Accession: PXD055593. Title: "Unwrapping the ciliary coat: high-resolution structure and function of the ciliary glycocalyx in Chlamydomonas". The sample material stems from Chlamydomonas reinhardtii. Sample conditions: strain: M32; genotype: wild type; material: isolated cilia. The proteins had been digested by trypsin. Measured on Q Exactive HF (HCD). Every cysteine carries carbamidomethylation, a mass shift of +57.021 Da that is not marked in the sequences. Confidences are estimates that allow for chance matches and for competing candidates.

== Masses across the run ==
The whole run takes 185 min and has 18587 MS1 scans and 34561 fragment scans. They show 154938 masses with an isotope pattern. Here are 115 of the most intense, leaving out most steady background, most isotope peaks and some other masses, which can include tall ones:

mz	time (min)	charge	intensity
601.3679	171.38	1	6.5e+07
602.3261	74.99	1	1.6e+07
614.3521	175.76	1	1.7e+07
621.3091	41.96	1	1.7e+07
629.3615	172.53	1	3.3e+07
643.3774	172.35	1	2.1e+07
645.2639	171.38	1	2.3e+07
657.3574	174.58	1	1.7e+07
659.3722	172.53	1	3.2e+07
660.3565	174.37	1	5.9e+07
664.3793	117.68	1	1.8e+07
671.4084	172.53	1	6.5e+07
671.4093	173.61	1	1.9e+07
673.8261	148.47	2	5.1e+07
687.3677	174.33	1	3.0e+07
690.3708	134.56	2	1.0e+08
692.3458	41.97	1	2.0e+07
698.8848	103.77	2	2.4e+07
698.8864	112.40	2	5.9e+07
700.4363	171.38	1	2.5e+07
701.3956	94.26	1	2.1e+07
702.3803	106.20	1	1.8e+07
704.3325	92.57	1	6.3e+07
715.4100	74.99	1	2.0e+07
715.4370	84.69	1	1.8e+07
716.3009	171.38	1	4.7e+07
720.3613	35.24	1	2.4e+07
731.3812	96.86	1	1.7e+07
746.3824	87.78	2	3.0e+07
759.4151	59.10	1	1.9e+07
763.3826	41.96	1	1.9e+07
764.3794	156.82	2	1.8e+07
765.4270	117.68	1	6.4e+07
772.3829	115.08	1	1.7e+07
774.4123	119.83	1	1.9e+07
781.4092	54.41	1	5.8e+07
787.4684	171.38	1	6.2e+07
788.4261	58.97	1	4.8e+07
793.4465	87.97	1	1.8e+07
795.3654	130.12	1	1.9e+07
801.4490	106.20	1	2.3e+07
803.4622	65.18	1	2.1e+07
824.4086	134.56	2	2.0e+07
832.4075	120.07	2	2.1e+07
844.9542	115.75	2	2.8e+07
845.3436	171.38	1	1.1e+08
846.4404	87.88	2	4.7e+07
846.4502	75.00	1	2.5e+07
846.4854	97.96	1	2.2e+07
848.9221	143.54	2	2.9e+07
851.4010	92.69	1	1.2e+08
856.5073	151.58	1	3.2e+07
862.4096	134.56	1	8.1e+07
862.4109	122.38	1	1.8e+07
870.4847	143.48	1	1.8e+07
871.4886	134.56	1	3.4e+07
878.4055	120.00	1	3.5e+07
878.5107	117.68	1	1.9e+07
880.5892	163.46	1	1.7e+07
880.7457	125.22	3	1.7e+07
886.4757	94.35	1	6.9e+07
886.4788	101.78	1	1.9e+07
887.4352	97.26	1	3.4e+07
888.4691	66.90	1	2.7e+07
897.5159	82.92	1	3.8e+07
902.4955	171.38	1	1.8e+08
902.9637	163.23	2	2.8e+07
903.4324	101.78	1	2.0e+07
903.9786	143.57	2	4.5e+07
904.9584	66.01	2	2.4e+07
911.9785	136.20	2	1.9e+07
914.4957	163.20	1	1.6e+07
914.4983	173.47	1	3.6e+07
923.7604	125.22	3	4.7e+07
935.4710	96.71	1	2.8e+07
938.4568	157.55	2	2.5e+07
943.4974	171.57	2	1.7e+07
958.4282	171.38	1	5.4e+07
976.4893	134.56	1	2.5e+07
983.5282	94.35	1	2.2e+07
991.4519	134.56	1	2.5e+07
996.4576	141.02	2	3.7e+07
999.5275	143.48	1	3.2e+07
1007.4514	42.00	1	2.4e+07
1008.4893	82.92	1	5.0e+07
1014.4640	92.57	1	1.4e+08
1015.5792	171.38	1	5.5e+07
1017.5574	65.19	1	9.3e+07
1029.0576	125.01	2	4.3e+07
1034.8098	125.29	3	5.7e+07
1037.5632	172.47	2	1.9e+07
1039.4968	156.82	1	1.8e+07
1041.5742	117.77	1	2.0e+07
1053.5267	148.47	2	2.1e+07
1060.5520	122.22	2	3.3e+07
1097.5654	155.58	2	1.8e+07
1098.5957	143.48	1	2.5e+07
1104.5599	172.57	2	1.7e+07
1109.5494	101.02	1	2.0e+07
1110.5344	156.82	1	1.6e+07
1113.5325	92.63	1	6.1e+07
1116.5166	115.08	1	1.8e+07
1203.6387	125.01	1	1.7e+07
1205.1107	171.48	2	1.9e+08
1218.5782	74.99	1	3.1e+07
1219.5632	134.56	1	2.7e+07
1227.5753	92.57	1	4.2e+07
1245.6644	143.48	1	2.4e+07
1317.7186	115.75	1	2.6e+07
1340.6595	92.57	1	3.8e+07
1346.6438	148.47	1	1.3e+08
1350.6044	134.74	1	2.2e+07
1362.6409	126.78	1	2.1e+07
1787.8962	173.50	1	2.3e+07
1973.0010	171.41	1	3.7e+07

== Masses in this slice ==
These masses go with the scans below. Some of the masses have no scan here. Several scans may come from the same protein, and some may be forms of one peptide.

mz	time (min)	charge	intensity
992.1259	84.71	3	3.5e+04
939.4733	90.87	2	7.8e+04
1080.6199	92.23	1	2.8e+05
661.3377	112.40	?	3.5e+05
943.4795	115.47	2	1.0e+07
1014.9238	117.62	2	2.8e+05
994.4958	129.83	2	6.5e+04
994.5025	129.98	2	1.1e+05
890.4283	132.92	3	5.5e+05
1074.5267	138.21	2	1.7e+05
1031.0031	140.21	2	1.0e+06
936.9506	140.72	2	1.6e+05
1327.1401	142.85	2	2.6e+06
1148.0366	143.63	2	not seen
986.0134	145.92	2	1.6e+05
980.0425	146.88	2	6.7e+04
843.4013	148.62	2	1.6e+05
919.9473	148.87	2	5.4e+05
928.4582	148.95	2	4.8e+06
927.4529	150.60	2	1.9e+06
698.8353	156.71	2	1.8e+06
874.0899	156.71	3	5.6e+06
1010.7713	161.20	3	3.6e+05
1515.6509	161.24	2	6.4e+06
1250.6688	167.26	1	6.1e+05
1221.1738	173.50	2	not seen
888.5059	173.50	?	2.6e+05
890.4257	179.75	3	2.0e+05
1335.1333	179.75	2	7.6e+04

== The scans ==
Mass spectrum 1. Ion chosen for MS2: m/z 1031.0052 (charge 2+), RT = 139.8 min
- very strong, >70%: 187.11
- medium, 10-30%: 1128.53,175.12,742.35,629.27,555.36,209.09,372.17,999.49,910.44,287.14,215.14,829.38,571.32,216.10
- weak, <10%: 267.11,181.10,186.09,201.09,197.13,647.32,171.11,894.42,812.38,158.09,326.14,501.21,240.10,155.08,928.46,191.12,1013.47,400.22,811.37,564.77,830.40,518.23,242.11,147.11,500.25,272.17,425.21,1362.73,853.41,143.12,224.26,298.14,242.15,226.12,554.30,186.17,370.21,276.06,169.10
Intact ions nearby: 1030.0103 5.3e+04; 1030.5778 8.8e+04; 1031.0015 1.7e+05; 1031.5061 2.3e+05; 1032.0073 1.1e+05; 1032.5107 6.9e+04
Peptide matches: {"AYHEQLSVAEITNAAFEPA": "99%"}
Peak identities:
143.12,int(VA-CO)
158.09,int(NA-CO)
169.10,y2-H2O+
171.11,int(VA)
186.09,int(NA)
187.11,y2+
197.13,int(IT-H2O)
201.09,int(AE)
215.14,int(IT)
216.10,int(TN)
242.15,int(QL)
267.11,int(HE)
287.14,int(TNA)
298.14,y3-H2O+
372.17,b3+
400.22,int(ITNA)
500.25,b9++
501.21,b4+
564.77,b10++
629.27,b5+
742.35,b6+
811.37,b7-H2O+
829.38,b7+
910.44,b8-H2O+
928.46,b8+
999.49,b9+
1128.53,b10+

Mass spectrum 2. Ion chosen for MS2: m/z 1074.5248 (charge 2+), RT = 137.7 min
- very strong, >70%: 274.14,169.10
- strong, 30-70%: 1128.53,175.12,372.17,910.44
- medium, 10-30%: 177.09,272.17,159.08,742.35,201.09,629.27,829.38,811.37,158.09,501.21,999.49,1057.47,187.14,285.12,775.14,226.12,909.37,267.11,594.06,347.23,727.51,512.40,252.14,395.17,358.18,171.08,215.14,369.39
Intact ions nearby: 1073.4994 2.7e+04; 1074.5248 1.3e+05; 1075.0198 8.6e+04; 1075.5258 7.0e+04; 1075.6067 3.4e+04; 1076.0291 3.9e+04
Against scan 1, the neutral mass is about 87.04 Da heavier. Shared peaks include scan 1's b3+, b4+, b5+, b6+, b7+, b9+ and b10+. Shifted by that mass: scan 1's y2+ to 274.14 (y3+ here).
Peptide matches: {"AYHEQLSVAEITNAAFEPAS": "90%"}
Peak identities:
159.08,y2-H2O+
169.10,int(PA)
177.09,y2+
187.14,int(IT-CO)
201.09,int(AE)
215.14,int(IT)
267.11,int(HE)
274.14,y3+
358.18,int(TNAA)
372.17,b3+
395.17,int(HEQ)
501.21,b4+
629.27,b5+
742.35,b6+
811.37,b7-H2O+
829.38,b7+
910.44,b8-H2O+
999.49,b9+
1128.53,b10+

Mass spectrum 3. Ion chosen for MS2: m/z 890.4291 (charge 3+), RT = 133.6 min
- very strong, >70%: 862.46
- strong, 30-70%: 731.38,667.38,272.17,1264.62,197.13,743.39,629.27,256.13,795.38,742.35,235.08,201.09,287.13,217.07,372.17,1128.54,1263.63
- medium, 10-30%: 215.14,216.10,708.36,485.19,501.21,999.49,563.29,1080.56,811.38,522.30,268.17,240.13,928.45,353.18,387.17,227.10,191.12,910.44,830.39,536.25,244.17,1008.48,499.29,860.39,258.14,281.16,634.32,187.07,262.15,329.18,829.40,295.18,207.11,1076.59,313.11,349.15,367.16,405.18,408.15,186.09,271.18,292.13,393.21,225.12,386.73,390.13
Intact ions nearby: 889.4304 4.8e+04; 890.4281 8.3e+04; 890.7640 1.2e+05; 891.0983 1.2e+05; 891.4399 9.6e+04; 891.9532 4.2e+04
Compared with scan 2, the neutral mass is about 521.23 Da heavier. Shared peaks include scan 2's b3+, b4+, b5+, b6+, b9+ and b10+. Moved by the same mass: scan 2's y3+ to 795.38 (y7+ here).
Peptide matches: {"AYHEQLSVAEITNAAFEPASM(ox)M(ox)VK": "90%"}
Peak identities:
207.11,a2+
240.13,int(SVA-H2O)
256.13,int(PAS)
258.14,int(SVA)
287.13,int(TNA)
329.18,int(QLS)
372.17,b3+
393.21,y3+
501.21,b4+
536.25,y9++
563.29,y5-CH4SO+
629.27,b5+
634.32,y6-CH4SO+
731.38,y7-CH4SO+
742.35,b6+
795.38,y7+
811.38,b7-H2O+
910.44,b8-H2O+
928.45,b8+
999.49,b9+
1128.54,b10+

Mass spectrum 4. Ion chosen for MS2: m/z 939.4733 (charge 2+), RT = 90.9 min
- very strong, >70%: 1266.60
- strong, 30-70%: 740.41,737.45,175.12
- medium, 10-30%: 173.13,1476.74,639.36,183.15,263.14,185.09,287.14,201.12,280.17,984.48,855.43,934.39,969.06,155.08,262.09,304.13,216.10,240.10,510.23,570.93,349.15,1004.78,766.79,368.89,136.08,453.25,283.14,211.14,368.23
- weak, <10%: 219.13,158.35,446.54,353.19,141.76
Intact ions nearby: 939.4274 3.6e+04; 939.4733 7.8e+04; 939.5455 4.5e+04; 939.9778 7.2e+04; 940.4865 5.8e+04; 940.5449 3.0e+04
Peptide matches: {"SLGGSPLPGQEDTGGPPVGR": "90%"}
Peak identities:
155.08,int(PG)
173.13,a2+
175.12,y1+
183.15,int(PL-CO)
185.09,int(SP)
201.12,b2+
211.14,int(PL)
216.10,int(TGG)
639.36,y7+
740.41,y8+
855.43,y9+
984.48,y10+
1266.60,y13+
1476.74,y15+

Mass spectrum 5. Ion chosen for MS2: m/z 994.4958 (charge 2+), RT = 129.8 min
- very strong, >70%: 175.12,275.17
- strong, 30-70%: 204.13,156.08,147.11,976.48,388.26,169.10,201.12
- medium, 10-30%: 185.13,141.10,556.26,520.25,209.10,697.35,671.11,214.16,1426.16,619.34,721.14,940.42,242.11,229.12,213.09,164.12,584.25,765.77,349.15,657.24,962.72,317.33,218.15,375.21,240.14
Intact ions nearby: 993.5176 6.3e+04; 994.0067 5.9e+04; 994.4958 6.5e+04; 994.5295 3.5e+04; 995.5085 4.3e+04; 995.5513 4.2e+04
Peptide matches: {"VEM(ox)AHLENFLDGQ(deam)VLAGK": "50%", "VEM(ox)AHLENFLDGQVLAGK as its M+1 isotope": "25%", "VEM(ox)AHLEN(deam)FLDGQVLAGK": "5%"}
The 1 Da shift has two readings: isotope or deamidation.
Peak identities (best match):
147.11,y1+
201.12,a2+
204.13,y2+
229.12,b2+
275.17,y3+
388.26,y4+
520.25,b5-CH4SO+
556.26,a5+
584.25,b5+
940.42,b8+

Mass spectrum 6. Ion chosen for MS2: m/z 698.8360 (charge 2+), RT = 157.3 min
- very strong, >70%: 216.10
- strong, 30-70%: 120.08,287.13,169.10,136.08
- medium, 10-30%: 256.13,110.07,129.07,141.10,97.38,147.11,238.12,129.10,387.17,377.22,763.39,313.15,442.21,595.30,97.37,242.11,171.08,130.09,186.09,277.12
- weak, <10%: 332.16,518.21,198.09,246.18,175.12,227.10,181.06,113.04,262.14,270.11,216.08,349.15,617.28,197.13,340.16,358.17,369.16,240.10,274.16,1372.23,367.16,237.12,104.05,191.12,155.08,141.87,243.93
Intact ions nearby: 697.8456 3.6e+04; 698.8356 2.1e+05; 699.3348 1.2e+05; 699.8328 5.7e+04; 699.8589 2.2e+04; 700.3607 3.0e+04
Peptide matches: {"TNAAFEPASMMVK": "99%"}
Peak identities:
104.05,imm(M)
120.08,imm(F)
129.10,y1-H2O+
130.09,y1-NH3+
147.11,y1+
198.09,b2-H2O+
216.10,b2+
238.12,int(PAS-H2O)
246.18,y2+
256.13,int(PAS)
270.11,b3-NH3+
287.13,b3+
340.16,b4-H2O+
358.17,b4+
377.22,y3+
387.17,int(PASM)
518.21,int(PASMM)
595.30,y5+
617.28,int(PASMMV)
763.39,y7+

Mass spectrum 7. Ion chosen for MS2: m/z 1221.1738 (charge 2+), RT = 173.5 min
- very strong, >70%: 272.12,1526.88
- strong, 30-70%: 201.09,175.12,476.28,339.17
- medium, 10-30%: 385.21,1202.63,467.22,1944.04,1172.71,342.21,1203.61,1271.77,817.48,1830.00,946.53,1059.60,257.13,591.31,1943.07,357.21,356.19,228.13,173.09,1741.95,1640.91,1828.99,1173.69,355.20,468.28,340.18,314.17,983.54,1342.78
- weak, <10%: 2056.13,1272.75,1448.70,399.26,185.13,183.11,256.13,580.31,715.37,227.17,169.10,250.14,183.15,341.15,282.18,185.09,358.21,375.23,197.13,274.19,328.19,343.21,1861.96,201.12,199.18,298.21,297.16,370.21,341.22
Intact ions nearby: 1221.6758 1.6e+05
Peptide matches: {"AEALLNSTNPSAVLLELLDTTVR as its M+1 isotope": "95%"}
Peak identities:
173.09,a2+
175.12,y1+
183.11,int(TV-H2O)
185.09,int(PS)
185.13,int(AL)
199.18,int(LL-CO)
201.09,b2+
201.12,int(TV)
227.17,int(LL)
228.13,int(LN)
256.13,int(PSA)
272.12,b3+
274.19,y2+
298.21,int(ALL)
314.17,int(EAL)
341.22,int(LLN)
355.20,int(PSAV)
357.21,a4+
358.21,y3-NH3+
375.23,y3+
385.21,b4+
468.28,int(PSAVL)
476.28,y4+
591.31,y5+
817.48,y7+
946.53,y8+
1059.60,y9+
1172.71,y10+
1271.77,y11+
1342.78,y12+
1526.88,y14+
1640.91,y15+
1741.95,y16+
1828.99,y17+
1830.00,y17+ 13C
1943.07,y18+
2056.13,y19+

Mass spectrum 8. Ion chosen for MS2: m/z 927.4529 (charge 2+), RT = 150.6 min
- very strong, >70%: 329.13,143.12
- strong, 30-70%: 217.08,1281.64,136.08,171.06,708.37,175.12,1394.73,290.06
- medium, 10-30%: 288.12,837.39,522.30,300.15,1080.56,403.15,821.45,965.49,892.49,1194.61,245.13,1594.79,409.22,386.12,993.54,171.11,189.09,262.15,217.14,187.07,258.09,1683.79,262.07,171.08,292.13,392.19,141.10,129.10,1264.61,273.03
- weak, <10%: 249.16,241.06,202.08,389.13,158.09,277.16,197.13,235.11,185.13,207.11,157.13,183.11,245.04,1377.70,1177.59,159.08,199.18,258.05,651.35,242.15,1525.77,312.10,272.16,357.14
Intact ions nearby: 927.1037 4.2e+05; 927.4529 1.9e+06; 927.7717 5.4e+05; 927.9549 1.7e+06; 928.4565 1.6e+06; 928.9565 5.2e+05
Peptide matches: no confident match

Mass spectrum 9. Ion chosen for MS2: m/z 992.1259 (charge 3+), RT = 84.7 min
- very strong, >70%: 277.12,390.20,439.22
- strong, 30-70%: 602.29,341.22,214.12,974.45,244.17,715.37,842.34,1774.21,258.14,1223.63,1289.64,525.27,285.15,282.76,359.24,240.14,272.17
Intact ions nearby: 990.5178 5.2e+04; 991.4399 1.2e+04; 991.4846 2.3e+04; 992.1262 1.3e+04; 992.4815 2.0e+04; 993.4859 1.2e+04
Peptide matches: {"AAAAAAAAAEGAADADAGGHDAASDLASGPPSHR as its M+3 isotope": "25%"}
Peak identities:
214.12,b3+
285.15,b4+

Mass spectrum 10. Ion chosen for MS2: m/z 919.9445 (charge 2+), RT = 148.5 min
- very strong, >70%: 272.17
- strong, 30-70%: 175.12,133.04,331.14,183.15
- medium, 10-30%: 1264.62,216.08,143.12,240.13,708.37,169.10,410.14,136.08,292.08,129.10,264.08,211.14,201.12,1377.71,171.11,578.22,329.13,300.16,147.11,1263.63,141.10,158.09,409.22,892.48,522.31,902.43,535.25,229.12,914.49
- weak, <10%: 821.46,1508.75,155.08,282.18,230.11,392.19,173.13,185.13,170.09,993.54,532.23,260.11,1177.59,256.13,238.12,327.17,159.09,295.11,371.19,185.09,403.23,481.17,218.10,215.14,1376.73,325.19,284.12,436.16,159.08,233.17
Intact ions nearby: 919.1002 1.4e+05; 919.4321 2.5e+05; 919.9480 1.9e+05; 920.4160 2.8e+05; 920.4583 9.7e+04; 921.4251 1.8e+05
Peptide matches: {"AVCMISN(-nh3)STAIGEIFSR": "70%"}
Peak identities:
133.04,imm(C(cam))
143.12,a2+
158.09,y1-NH3+
171.11,b2+
175.12,y1+
300.16,int(IGE)
331.14,b3+
392.19,y3-NH3+
409.22,y3+
522.31,y4+
708.37,y6+
821.46,y7+
892.48,y8+
993.54,y9+
1177.59,y11+
1264.62,y12+
1377.71,y13+
1508.75,y14+

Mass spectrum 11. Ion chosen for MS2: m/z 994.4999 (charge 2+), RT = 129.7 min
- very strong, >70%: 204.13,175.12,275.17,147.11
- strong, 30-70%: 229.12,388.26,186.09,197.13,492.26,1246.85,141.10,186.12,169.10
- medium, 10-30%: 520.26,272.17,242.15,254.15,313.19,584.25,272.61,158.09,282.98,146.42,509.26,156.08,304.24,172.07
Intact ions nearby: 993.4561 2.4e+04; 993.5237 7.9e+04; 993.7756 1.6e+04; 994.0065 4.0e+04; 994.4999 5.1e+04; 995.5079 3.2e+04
Peptide matches: {"VEM(ox)AHLENFLDGQVLAGK as its M+1 isotope": "35%", "VEM(ox)AHLEN(deam)FLDGQVLAGK": "35%", "VEM(ox)AHLENFLDGQ(deam)VLAGK": "15%"}
The 1 Da shift has two readings: isotope or deamidation.
Peak identities (best match):
147.11,y1+
186.12,y2-H2O+
204.13,y2+
229.12,b2+
242.15,int(LAG)
275.17,y3+
388.26,y4+
584.25,b5+

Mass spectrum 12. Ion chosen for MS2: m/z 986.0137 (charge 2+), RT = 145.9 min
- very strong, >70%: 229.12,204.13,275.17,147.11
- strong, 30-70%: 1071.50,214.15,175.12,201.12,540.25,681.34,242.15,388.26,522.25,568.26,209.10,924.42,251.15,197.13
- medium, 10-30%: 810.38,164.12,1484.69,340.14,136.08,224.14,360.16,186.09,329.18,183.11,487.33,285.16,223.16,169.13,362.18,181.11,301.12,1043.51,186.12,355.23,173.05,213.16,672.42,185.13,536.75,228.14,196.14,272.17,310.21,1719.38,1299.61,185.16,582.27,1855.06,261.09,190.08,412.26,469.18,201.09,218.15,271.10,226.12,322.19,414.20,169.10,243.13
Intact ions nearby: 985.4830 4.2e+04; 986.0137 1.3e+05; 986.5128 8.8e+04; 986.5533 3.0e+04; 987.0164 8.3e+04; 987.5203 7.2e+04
Peptide matches: {"VEMAHLENFLDGQVLAGK": "99%"}
Peak identities:
147.11,y1+
173.05,int(DG)
181.11,int(AH-CO)
185.13,int(LA)
185.16,int(VL-CO)
186.09,int(GQ)
186.12,y2-H2O+
201.12,a2+
204.13,y2+
209.10,int(AH)
213.16,int(VL)
223.16,int(HL-CO)
228.14,int(QV)
229.12,b2+
242.15,int(LAG)
243.13,int(LE)
251.15,int(HL)
261.09,int(EM)
275.17,y3+
285.16,int(GQV)
301.12,int(DGQ)
322.19,int(AHL)
340.14,int(MAH)
360.16,b3+
388.26,y4+
412.26,int(QVLA)
414.20,int(LDGQ)
487.33,y5+
568.26,b5+
681.34,b6+
810.38,b7+
924.42,b8+
1043.51,a9+
1071.50,b9+
1299.61,b11+
1484.69,b13+

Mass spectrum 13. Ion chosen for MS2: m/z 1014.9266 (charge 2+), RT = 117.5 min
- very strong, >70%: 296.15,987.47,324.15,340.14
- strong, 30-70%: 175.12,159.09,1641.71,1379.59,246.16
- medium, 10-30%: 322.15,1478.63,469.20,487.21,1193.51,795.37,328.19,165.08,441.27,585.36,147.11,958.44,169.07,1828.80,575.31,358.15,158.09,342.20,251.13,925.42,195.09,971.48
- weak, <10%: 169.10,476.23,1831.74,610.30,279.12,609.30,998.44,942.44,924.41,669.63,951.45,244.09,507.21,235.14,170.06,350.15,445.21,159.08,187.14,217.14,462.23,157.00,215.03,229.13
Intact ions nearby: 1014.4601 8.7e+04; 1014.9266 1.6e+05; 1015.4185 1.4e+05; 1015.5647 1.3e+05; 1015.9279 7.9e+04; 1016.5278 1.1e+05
Peptide matches: {"HWYVGEGM(ox)EEGEFSEAR": "99%"}
Peak identities:
158.09,y1-NH3+
159.09,imm(W)
175.12,y1+
229.13,y2-NH3+
244.09,int(GEG)
246.16,y2+
296.15,a2+
324.15,b2+
445.21,y4-NH3+
462.23,y4+
469.20,b3-H2O+
487.21,b3+
609.30,y5+
795.37,y7+
924.41,y8+
1193.51,y11-CH4SO+
1478.63,y14-CH4SO+
1641.71,y15-CH4SO+

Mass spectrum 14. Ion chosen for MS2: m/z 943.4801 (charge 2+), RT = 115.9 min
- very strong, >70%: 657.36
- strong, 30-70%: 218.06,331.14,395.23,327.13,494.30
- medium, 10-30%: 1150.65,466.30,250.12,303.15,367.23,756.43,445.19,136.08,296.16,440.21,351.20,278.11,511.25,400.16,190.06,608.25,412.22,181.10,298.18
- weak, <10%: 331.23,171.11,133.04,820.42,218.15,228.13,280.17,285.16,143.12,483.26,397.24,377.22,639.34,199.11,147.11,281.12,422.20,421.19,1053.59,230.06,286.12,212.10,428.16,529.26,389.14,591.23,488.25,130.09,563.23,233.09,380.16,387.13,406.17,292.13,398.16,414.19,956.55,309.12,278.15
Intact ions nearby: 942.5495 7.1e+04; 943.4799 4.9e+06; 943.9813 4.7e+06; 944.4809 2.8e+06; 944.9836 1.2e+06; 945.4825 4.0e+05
Peptide matches: {"CGINYQPPTVVPGGDLAK": "99%"}
Peak identities:
130.09,y1-NH3+
133.04,a1+
136.08,imm(Y)
143.12,int(GI-CO)
147.11,y1+
171.11,int(GI)
181.10,int(PT-H2O)
190.06,a2+
199.11,int(PT)
212.10,int(PGG)
218.06,b2+
218.15,y2+
228.13,int(IN)
250.12,int(NY-CO)
278.11,int(NY)
278.15,int(PPT-H2O)
280.17,int(PTV-H2O)
285.16,int(GIN)
292.13,int(YQ)
296.16,int(PPT)
298.18,int(PTV)
303.15,a3+
327.13,int(PGGD)
331.14,b3+
331.23,y3+
395.23,int(PPTV)
397.24,int(PTVV)
406.17,int(NYQ)
428.16,b4-NH3+
440.21,int(PGGDL)
445.19,b4+
494.30,int(PPTVV)
511.25,int(PGGDLA)
591.23,b5-NH3+
608.25,b5+
639.34,y7-H2O+
657.36,y7+
756.43,y8+
956.55,y10+
1053.59,y11+
1150.65,y12+

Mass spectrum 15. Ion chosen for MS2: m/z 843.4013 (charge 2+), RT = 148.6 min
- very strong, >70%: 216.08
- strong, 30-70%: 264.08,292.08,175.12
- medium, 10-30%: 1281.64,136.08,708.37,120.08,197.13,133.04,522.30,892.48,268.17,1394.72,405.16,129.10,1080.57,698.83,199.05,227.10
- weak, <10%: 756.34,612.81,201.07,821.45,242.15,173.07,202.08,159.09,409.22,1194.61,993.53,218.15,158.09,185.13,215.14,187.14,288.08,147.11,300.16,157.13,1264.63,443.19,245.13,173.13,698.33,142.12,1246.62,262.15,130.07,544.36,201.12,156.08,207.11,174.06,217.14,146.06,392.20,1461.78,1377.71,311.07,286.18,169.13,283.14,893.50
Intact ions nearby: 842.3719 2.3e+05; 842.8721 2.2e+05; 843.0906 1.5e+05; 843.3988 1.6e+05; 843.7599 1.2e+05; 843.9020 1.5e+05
Peptide matches: {"CMISNSTAIGEIFSR": "99%"}
Peak identities:
120.08,imm(F)
133.04,a1+
157.13,int(AI-CO)
158.09,y1-NH3+
173.13,int(IS-CO)
175.12,y1+
185.13,int(AI)
201.12,int(IS)
202.08,int(SN)
242.15,int(AIG)
245.13,y2-NH3+
262.15,y2+
264.08,a2+
268.17,int(TAI-H2O)
286.18,int(TAI)
292.08,b2+
300.16,int(IGE)
392.20,y3-NH3+
405.16,b3+
409.22,y3+
522.30,y4+
708.37,y6+
821.45,y7+
892.48,y8+
993.53,y9+
1080.57,y10+
1194.61,y11+
1281.64,y12+
1377.71,y13-NH3+
1394.72,y13+

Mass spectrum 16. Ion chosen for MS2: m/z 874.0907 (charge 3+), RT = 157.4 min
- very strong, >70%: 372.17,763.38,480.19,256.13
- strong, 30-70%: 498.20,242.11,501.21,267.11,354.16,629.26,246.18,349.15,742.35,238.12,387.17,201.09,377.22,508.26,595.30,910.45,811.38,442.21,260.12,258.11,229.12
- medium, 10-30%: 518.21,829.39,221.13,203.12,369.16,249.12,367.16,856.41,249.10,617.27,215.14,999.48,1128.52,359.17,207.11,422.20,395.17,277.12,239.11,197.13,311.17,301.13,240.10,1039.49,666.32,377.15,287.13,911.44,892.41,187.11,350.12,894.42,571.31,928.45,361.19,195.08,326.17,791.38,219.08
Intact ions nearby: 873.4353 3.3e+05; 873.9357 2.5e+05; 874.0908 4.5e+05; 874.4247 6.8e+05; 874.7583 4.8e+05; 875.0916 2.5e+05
Compared with scan 3, this peptide measures about 49.02 Da lighter. Recurring here: scan 3's b3+, b4+, b5+, b6+, b8+, b9+ and b10+.
Peptide matches: {"AYHEQLSVAEITN(-nh3)AAFEPASMMVK": "70%"}
Peak identities:
187.11,int(SV)
197.13,int(IT-H2O)
201.09,int(AE)
207.11,a2+
215.14,int(IT)
219.08,int(SM)
238.12,int(PAS-H2O)
239.11,int(HE-CO)
240.10,int(N(-nh3)AA)
246.18,y2+
249.10,int(HE-H2O)
249.12,int(FE-CO)
256.13,int(PAS)
258.11,int(EQ)
267.11,int(HE)
277.12,int(FE)
301.13,int(YH)
350.12,int(SMM)
354.16,b3-H2O+
372.17,b3+
377.15,int(HEQ-H2O)
377.22,y3+
387.17,int(PASM)
395.17,int(HEQ)
501.21,b4+
508.26,y4+
595.30,y5+
629.26,b5+
666.32,y6+
742.35,b6+
763.38,y7+
791.38,b15++
811.38,y15++
829.39,b7+
856.41,b16-NH3++
892.41,y8+
910.45,b8-H2O+
911.44,b8-NH3+
928.45,b8+
999.48,b9+
1039.49,y9+
1128.52,b10+

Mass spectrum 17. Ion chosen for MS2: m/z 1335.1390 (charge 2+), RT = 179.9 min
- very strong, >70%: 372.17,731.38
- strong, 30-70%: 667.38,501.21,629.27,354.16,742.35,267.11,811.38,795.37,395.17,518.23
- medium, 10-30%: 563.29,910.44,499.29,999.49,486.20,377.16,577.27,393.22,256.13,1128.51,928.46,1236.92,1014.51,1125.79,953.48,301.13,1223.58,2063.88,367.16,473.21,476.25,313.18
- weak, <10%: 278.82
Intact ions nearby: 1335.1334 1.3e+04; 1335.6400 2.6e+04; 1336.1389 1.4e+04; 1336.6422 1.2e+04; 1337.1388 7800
Same neutral mass as scan 3, in a different charge state, but 46 min later. Recurring here: that scan's b4+, b5+, b6+, b8+, b9+, b10+, y3+ and y7+.
Peptide matches: {"AYHEQLSVAEITNAAFEPASM(ox)M(ox)VK": "90%"}
Peak identities:
256.13,int(PAS)
267.11,int(HE)
301.13,int(YH)
354.16,b3-H2O+
372.17,b3+
377.16,int(HEQ-H2O)
393.22,y3+
395.17,int(HEQ)
473.21,a4+
476.25,y4-CH4SO+
501.21,b4+
563.29,y5-CH4SO+
629.27,b5+
731.38,y7-CH4SO+
742.35,b6+
795.37,y7+
811.38,b7-H2O+
910.44,b8-H2O+
928.46,b8+
999.49,b9+
1128.51,b10+

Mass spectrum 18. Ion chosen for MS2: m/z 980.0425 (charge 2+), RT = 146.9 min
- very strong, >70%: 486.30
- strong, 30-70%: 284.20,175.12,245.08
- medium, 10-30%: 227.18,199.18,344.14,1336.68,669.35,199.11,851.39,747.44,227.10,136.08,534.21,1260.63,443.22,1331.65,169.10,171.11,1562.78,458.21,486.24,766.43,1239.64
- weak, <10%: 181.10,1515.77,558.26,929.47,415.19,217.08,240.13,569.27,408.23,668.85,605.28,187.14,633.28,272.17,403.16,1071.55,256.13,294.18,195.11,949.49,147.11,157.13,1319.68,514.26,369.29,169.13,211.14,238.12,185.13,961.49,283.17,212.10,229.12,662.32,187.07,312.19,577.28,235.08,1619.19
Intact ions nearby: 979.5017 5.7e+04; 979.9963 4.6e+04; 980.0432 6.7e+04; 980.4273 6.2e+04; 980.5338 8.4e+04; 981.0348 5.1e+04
Peptide matches: {"LLGLPEPPAAAGAAEDPLTR": "90%"}
Peak identities:
175.12,y1+
199.18,a2+
227.18,b2+
240.13,int(PAA)
284.20,b3+
294.18,int(PLT-H2O)
312.19,int(PLT)
408.23,int(PPAAA)
486.30,y4+
668.85,y14++
929.47,y9+
1071.55,y11+
1239.64,y13+
1336.68,y14+
1562.78,y16+

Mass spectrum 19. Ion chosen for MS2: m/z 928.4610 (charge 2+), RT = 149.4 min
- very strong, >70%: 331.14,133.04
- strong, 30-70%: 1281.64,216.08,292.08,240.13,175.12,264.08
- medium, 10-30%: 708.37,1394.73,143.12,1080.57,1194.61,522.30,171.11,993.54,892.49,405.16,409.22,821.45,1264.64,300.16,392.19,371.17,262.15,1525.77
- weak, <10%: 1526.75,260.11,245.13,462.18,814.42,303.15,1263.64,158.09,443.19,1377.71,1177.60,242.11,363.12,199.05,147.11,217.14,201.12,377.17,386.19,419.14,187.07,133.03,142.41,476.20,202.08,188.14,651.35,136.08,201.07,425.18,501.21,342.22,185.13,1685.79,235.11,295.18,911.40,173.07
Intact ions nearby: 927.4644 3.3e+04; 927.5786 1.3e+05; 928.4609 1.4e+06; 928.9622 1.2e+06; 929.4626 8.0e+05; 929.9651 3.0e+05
Compared with scan 15, the neutral mass is about 170.12 Da heavier. The peaks in common include that scan's y6+, y7+, y8+, y9+, y10+, y11+, y12+ and y13+.
Peptide matches: {"AVCMISNSTAIGEIFSR": "99%"}
Peak identities:
133.04,imm(C(cam))
143.12,a2+
158.09,y1-NH3+
171.11,b2+
175.12,y1+
185.13,int(AI)
187.07,int(GE)
201.12,int(IS)
202.08,int(SN)
235.11,int(FS)
245.13,y2-NH3+
260.11,int(VC)
262.15,y2+
264.08,int(CM-CO)
292.08,int(CM)
300.16,int(IGE)
303.15,a3+
331.14,b3+
392.19,y3-NH3+
405.16,int(CMI)
409.22,y3+
462.18,b4+
522.30,y4+
651.35,y5+
708.37,y6+
821.45,y7+
892.49,y8+
993.54,y9+
1080.57,y10+
1194.61,y11+
1263.64,y12-H2O+
1281.64,y12+
1377.71,y13-NH3+
1394.73,y13+
1525.77,y14+
1685.79,y15+

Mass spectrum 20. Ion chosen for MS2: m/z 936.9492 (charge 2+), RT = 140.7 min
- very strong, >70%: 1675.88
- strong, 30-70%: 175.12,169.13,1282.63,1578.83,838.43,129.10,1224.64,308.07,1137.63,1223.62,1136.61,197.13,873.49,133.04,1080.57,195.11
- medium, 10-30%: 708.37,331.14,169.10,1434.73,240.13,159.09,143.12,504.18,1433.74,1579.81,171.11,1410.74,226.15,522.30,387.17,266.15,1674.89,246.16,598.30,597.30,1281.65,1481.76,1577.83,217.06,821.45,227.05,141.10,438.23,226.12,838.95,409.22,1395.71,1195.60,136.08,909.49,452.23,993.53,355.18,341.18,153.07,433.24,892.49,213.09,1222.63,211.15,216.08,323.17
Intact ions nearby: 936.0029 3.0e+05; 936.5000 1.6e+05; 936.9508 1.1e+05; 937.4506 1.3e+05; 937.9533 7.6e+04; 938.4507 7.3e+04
Compared with scan 19, this peptide measures about 16.98 Da heavier. Shared peaks include scan 19's y1+, y3+, y4+, y6+, y7+, y8+, y9+ and y10+.
Peptide matches: {"AVCM(ox)ISN(deam)STAIGEIFSR": "99%"}
Peak identities:
133.04,imm(C(cam))
143.12,a2+
171.11,b2+
175.12,y1+
331.14,b3+
409.22,y3+
438.23,y8-NH3++
522.30,y4+
598.30,y11++
708.37,y6+
821.45,y7+
892.49,y8+
993.53,y9+
1080.57,y10+
1195.60,y11+
1282.63,y12+
1395.71,y13+

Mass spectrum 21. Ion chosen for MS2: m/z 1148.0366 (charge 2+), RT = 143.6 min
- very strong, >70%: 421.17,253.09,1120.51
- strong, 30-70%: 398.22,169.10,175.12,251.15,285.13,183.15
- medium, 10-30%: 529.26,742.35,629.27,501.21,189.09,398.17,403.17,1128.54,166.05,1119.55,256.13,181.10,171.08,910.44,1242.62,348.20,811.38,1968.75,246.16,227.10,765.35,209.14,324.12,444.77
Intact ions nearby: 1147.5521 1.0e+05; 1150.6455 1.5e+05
Compared with scan 17, this peptide measures about 374.20 Da lighter. The peaks in common include that scan's b4+, b5+, b6+ and b10+. Moved by the same mass: scan 17's y7+ to 421.17 (y4+ here).
Peptide matches: {"AYHEQLSVAEITNAAFEPASM(ox)": "90%"}
Peak identities:
166.05,y1+
189.09,y2-CH4SO+
253.09,y2+
256.13,int(PAS)
324.12,y3+
403.17,y4-H2O+
421.17,y4+
501.21,b4+
629.27,b5+
742.35,b6+
811.38,b7-H2O+
910.44,b8-H2O+
1128.54,b10+

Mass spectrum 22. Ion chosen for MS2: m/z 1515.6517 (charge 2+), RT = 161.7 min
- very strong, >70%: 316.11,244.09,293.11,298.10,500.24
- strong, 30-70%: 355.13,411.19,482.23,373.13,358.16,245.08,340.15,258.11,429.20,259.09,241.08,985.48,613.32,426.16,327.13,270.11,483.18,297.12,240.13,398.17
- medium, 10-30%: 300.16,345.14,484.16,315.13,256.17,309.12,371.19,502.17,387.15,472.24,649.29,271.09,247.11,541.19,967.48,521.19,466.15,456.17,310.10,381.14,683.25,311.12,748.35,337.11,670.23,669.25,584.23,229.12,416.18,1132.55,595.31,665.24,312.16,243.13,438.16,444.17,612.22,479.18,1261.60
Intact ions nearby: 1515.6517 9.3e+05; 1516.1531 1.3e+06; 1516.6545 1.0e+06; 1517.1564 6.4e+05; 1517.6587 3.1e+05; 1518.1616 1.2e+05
Peptide matches: {"EDLAALEKDFEEVGAESAEGAGEGEGEEY": "90%"}
Peak identities:
244.09,int(GEG)
245.08,b2+
256.17,int(LAA)
258.11,int(GAE)
293.11,y2-H2O+
298.10,int(EGE-H2O)
300.16,int(DLA)
311.12,y2+
315.13,int(EGAG)
316.11,int(EGE)
340.15,b3-H2O+
345.14,int(GAES)
358.16,b3+
371.19,int(DLAA)
373.13,int(GEGE)
411.19,b4-H2O+
429.20,b4+
472.24,a5+
479.18,y4-H2O+
482.23,b5-H2O+
500.24,b5+
521.19,int(DFEE)
595.31,b6-H2O+
613.32,b6+
665.24,y6-H2O+
683.25,y6+
967.48,b9-H2O+
985.48,b9+
1132.55,b10+
1261.60,b11+

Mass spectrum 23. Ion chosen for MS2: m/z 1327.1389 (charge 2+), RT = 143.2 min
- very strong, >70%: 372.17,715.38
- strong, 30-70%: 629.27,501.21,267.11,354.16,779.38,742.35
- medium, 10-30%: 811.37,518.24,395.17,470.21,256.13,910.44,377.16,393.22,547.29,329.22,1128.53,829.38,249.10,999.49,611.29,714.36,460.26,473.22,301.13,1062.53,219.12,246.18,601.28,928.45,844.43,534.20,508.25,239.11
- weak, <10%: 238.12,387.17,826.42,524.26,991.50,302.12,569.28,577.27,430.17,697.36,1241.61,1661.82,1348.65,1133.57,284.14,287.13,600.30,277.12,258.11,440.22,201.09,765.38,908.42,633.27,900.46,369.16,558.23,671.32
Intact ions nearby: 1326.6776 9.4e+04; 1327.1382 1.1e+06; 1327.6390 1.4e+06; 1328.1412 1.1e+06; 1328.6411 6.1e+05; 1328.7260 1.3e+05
Relative to scan 17, this peptide measures about 16.00 Da lighter. The peaks in common include that scan's b3+, b4+, b5+, b6+, b8+, b9+, b10+ and y3+. Moved by the same mass: that scan's y7+ to 779.38.
Peptide matches: {"AYHEQLSVAEITNAAFEPASMM(ox)VK": "98%"}
Peak identities:
201.09,int(AE)
219.12,int(AF)
238.12,int(PAS-H2O)
239.11,int(HE-CO)
246.18,y2+
249.10,int(HE-H2O)
256.13,int(PAS)
258.11,int(EQ)
267.11,int(HE)
277.12,int(FE)
287.13,int(TNA)
301.13,int(YH)
329.22,y3-CH4SO+
354.16,b3-H2O+
372.17,b3+
377.16,int(HEQ-H2O)
387.17,int(PASM)
393.22,y3+
395.17,int(HEQ)
430.17,int(YHE)
460.26,y4-CH4SO+
473.22,a4+
501.21,b4+
508.25,int(HEQL)
524.26,y4+
534.20,int(PASMM(ox))
547.29,y5-CH4SO+
558.23,int(YHEQ)
601.28,a5+
611.29,y5+
629.27,b5+
633.27,int(PASMM(ox)V)
714.36,a6+
715.38,y7-CH4SO+
742.35,b6+
779.38,y7+
811.37,b7-H2O+
829.38,b7+
844.43,y8-CH4SO+
900.46,a8+
908.42,y8+
910.44,b8-H2O+
928.45,b8+
991.50,y9-CH4SO+
999.49,b9+
1062.53,y10-CH4SO+
1128.53,b10+
1133.57,y11-CH4SO+
1241.61,b11+
1348.65,y13-CH4SO+
1661.82,y16-CH4SO+

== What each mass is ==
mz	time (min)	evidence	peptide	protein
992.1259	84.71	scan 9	AAAAAAAAAEGAADADAGGHDAASDLASGPPSHR as its M+3 isotope (only a guess)	Flagellar associated protein (A0A2K3E0D7), if the peptide is right
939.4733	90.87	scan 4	SLGGSPLPGQEDTGGPPVGR	Uncharacterized protein (A0A2K3D268)
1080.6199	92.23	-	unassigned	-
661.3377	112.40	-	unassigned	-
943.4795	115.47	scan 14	CGINYQPPTVVPGGDLAK	TUBA1
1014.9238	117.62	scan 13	HWYVGEGM(ox)EEGEFSEAR	TUBA1 (or a close relative)
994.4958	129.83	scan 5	VEM(ox)AHLENFLDGQ(deam)VLAGK (only a guess)	Uncharacterized protein (A0A2K3CQF5), if the peptide is right
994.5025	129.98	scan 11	VEM(ox)AHLENFLDGQVLAGK as its M+1 isotope (uncertain)	Uncharacterized protein (A0A2K3CQF5)
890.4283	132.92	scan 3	AYHEQLSVAEITNAAFEPASM(ox)M(ox)VK	TUBA1 (or a close relative)
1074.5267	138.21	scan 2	AYHEQLSVAEITNAAFEPAS	TUBA1 (or a close relative)
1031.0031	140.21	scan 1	AYHEQLSVAEITNAAFEPA	TUBA1 (or a close relative)
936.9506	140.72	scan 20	AVCM(ox)ISN(deam)STAIGEIFSR	TUBA1 (or a close relative)
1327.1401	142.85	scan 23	AYHEQLSVAEITNAAFEPASMM(ox)VK	TUBA1 (or a close relative)
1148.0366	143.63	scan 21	AYHEQLSVAEITNAAFEPASM(ox)	TUBA1 (or a close relative)
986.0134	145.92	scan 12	VEMAHLENFLDGQVLAGK	Uncharacterized protein (A0A2K3CQF5)
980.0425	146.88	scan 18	LLGLPEPPAAAGAAEDPLTR	Flagellar associated protein (A0A2K3E0D7)
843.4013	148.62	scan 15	CMISNSTAIGEIFSR	TUBA1 (or a close relative)
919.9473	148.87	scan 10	AVCMISN(-nh3)STAIGEIFSR (uncertain)	TUBA1 (or a close relative), if the peptide is right
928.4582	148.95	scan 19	AVCMISNSTAIGEIFSR	TUBA1 (or a close relative)
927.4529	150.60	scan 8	unassigned	-
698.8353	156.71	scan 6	TNAAFEPASMMVK	TUBA1 (or a close relative)
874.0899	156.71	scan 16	AYHEQLSVAEITN(-nh3)AAFEPASMMVK (uncertain)	TUBA1 (or a close relative), if the peptide is right
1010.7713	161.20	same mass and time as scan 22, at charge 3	EDLAALEKDFEEVGAESAEGAGEGEGEEY	TUBA1 (or a close relative)
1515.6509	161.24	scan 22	EDLAALEKDFEEVGAESAEGAGEGEGEEY	TUBA1 (or a close relative)
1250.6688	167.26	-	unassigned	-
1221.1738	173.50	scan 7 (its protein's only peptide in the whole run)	AEALLNSTNPSAVLLELLDTTVR as its M+1 isotope	TIR domain-containing protein (A0A2K3DP27) (rests on one peptide)
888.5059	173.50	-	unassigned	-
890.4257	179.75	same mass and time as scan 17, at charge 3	AYHEQLSVAEITNAAFEPASM(ox)M(ox)VK	TUBA1 (or a close relative)
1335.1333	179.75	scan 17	AYHEQLSVAEITNAAFEPASM(ox)M(ox)VK	TUBA1 (or a close relative)

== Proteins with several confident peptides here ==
- Scans 1, 2, 3, 6, 13, 14, 15, 17, 19, 20, 21, 22 and 23: 10 peptides of Tubulin alpha-1 chain (TUBA1, P09204). These scans cover residues 281-304, 353-370, 374-390 and 406-451 of its 451 residues. 9 of the peptides could also come from a close relative. Scans 10 and 16 may belong here too.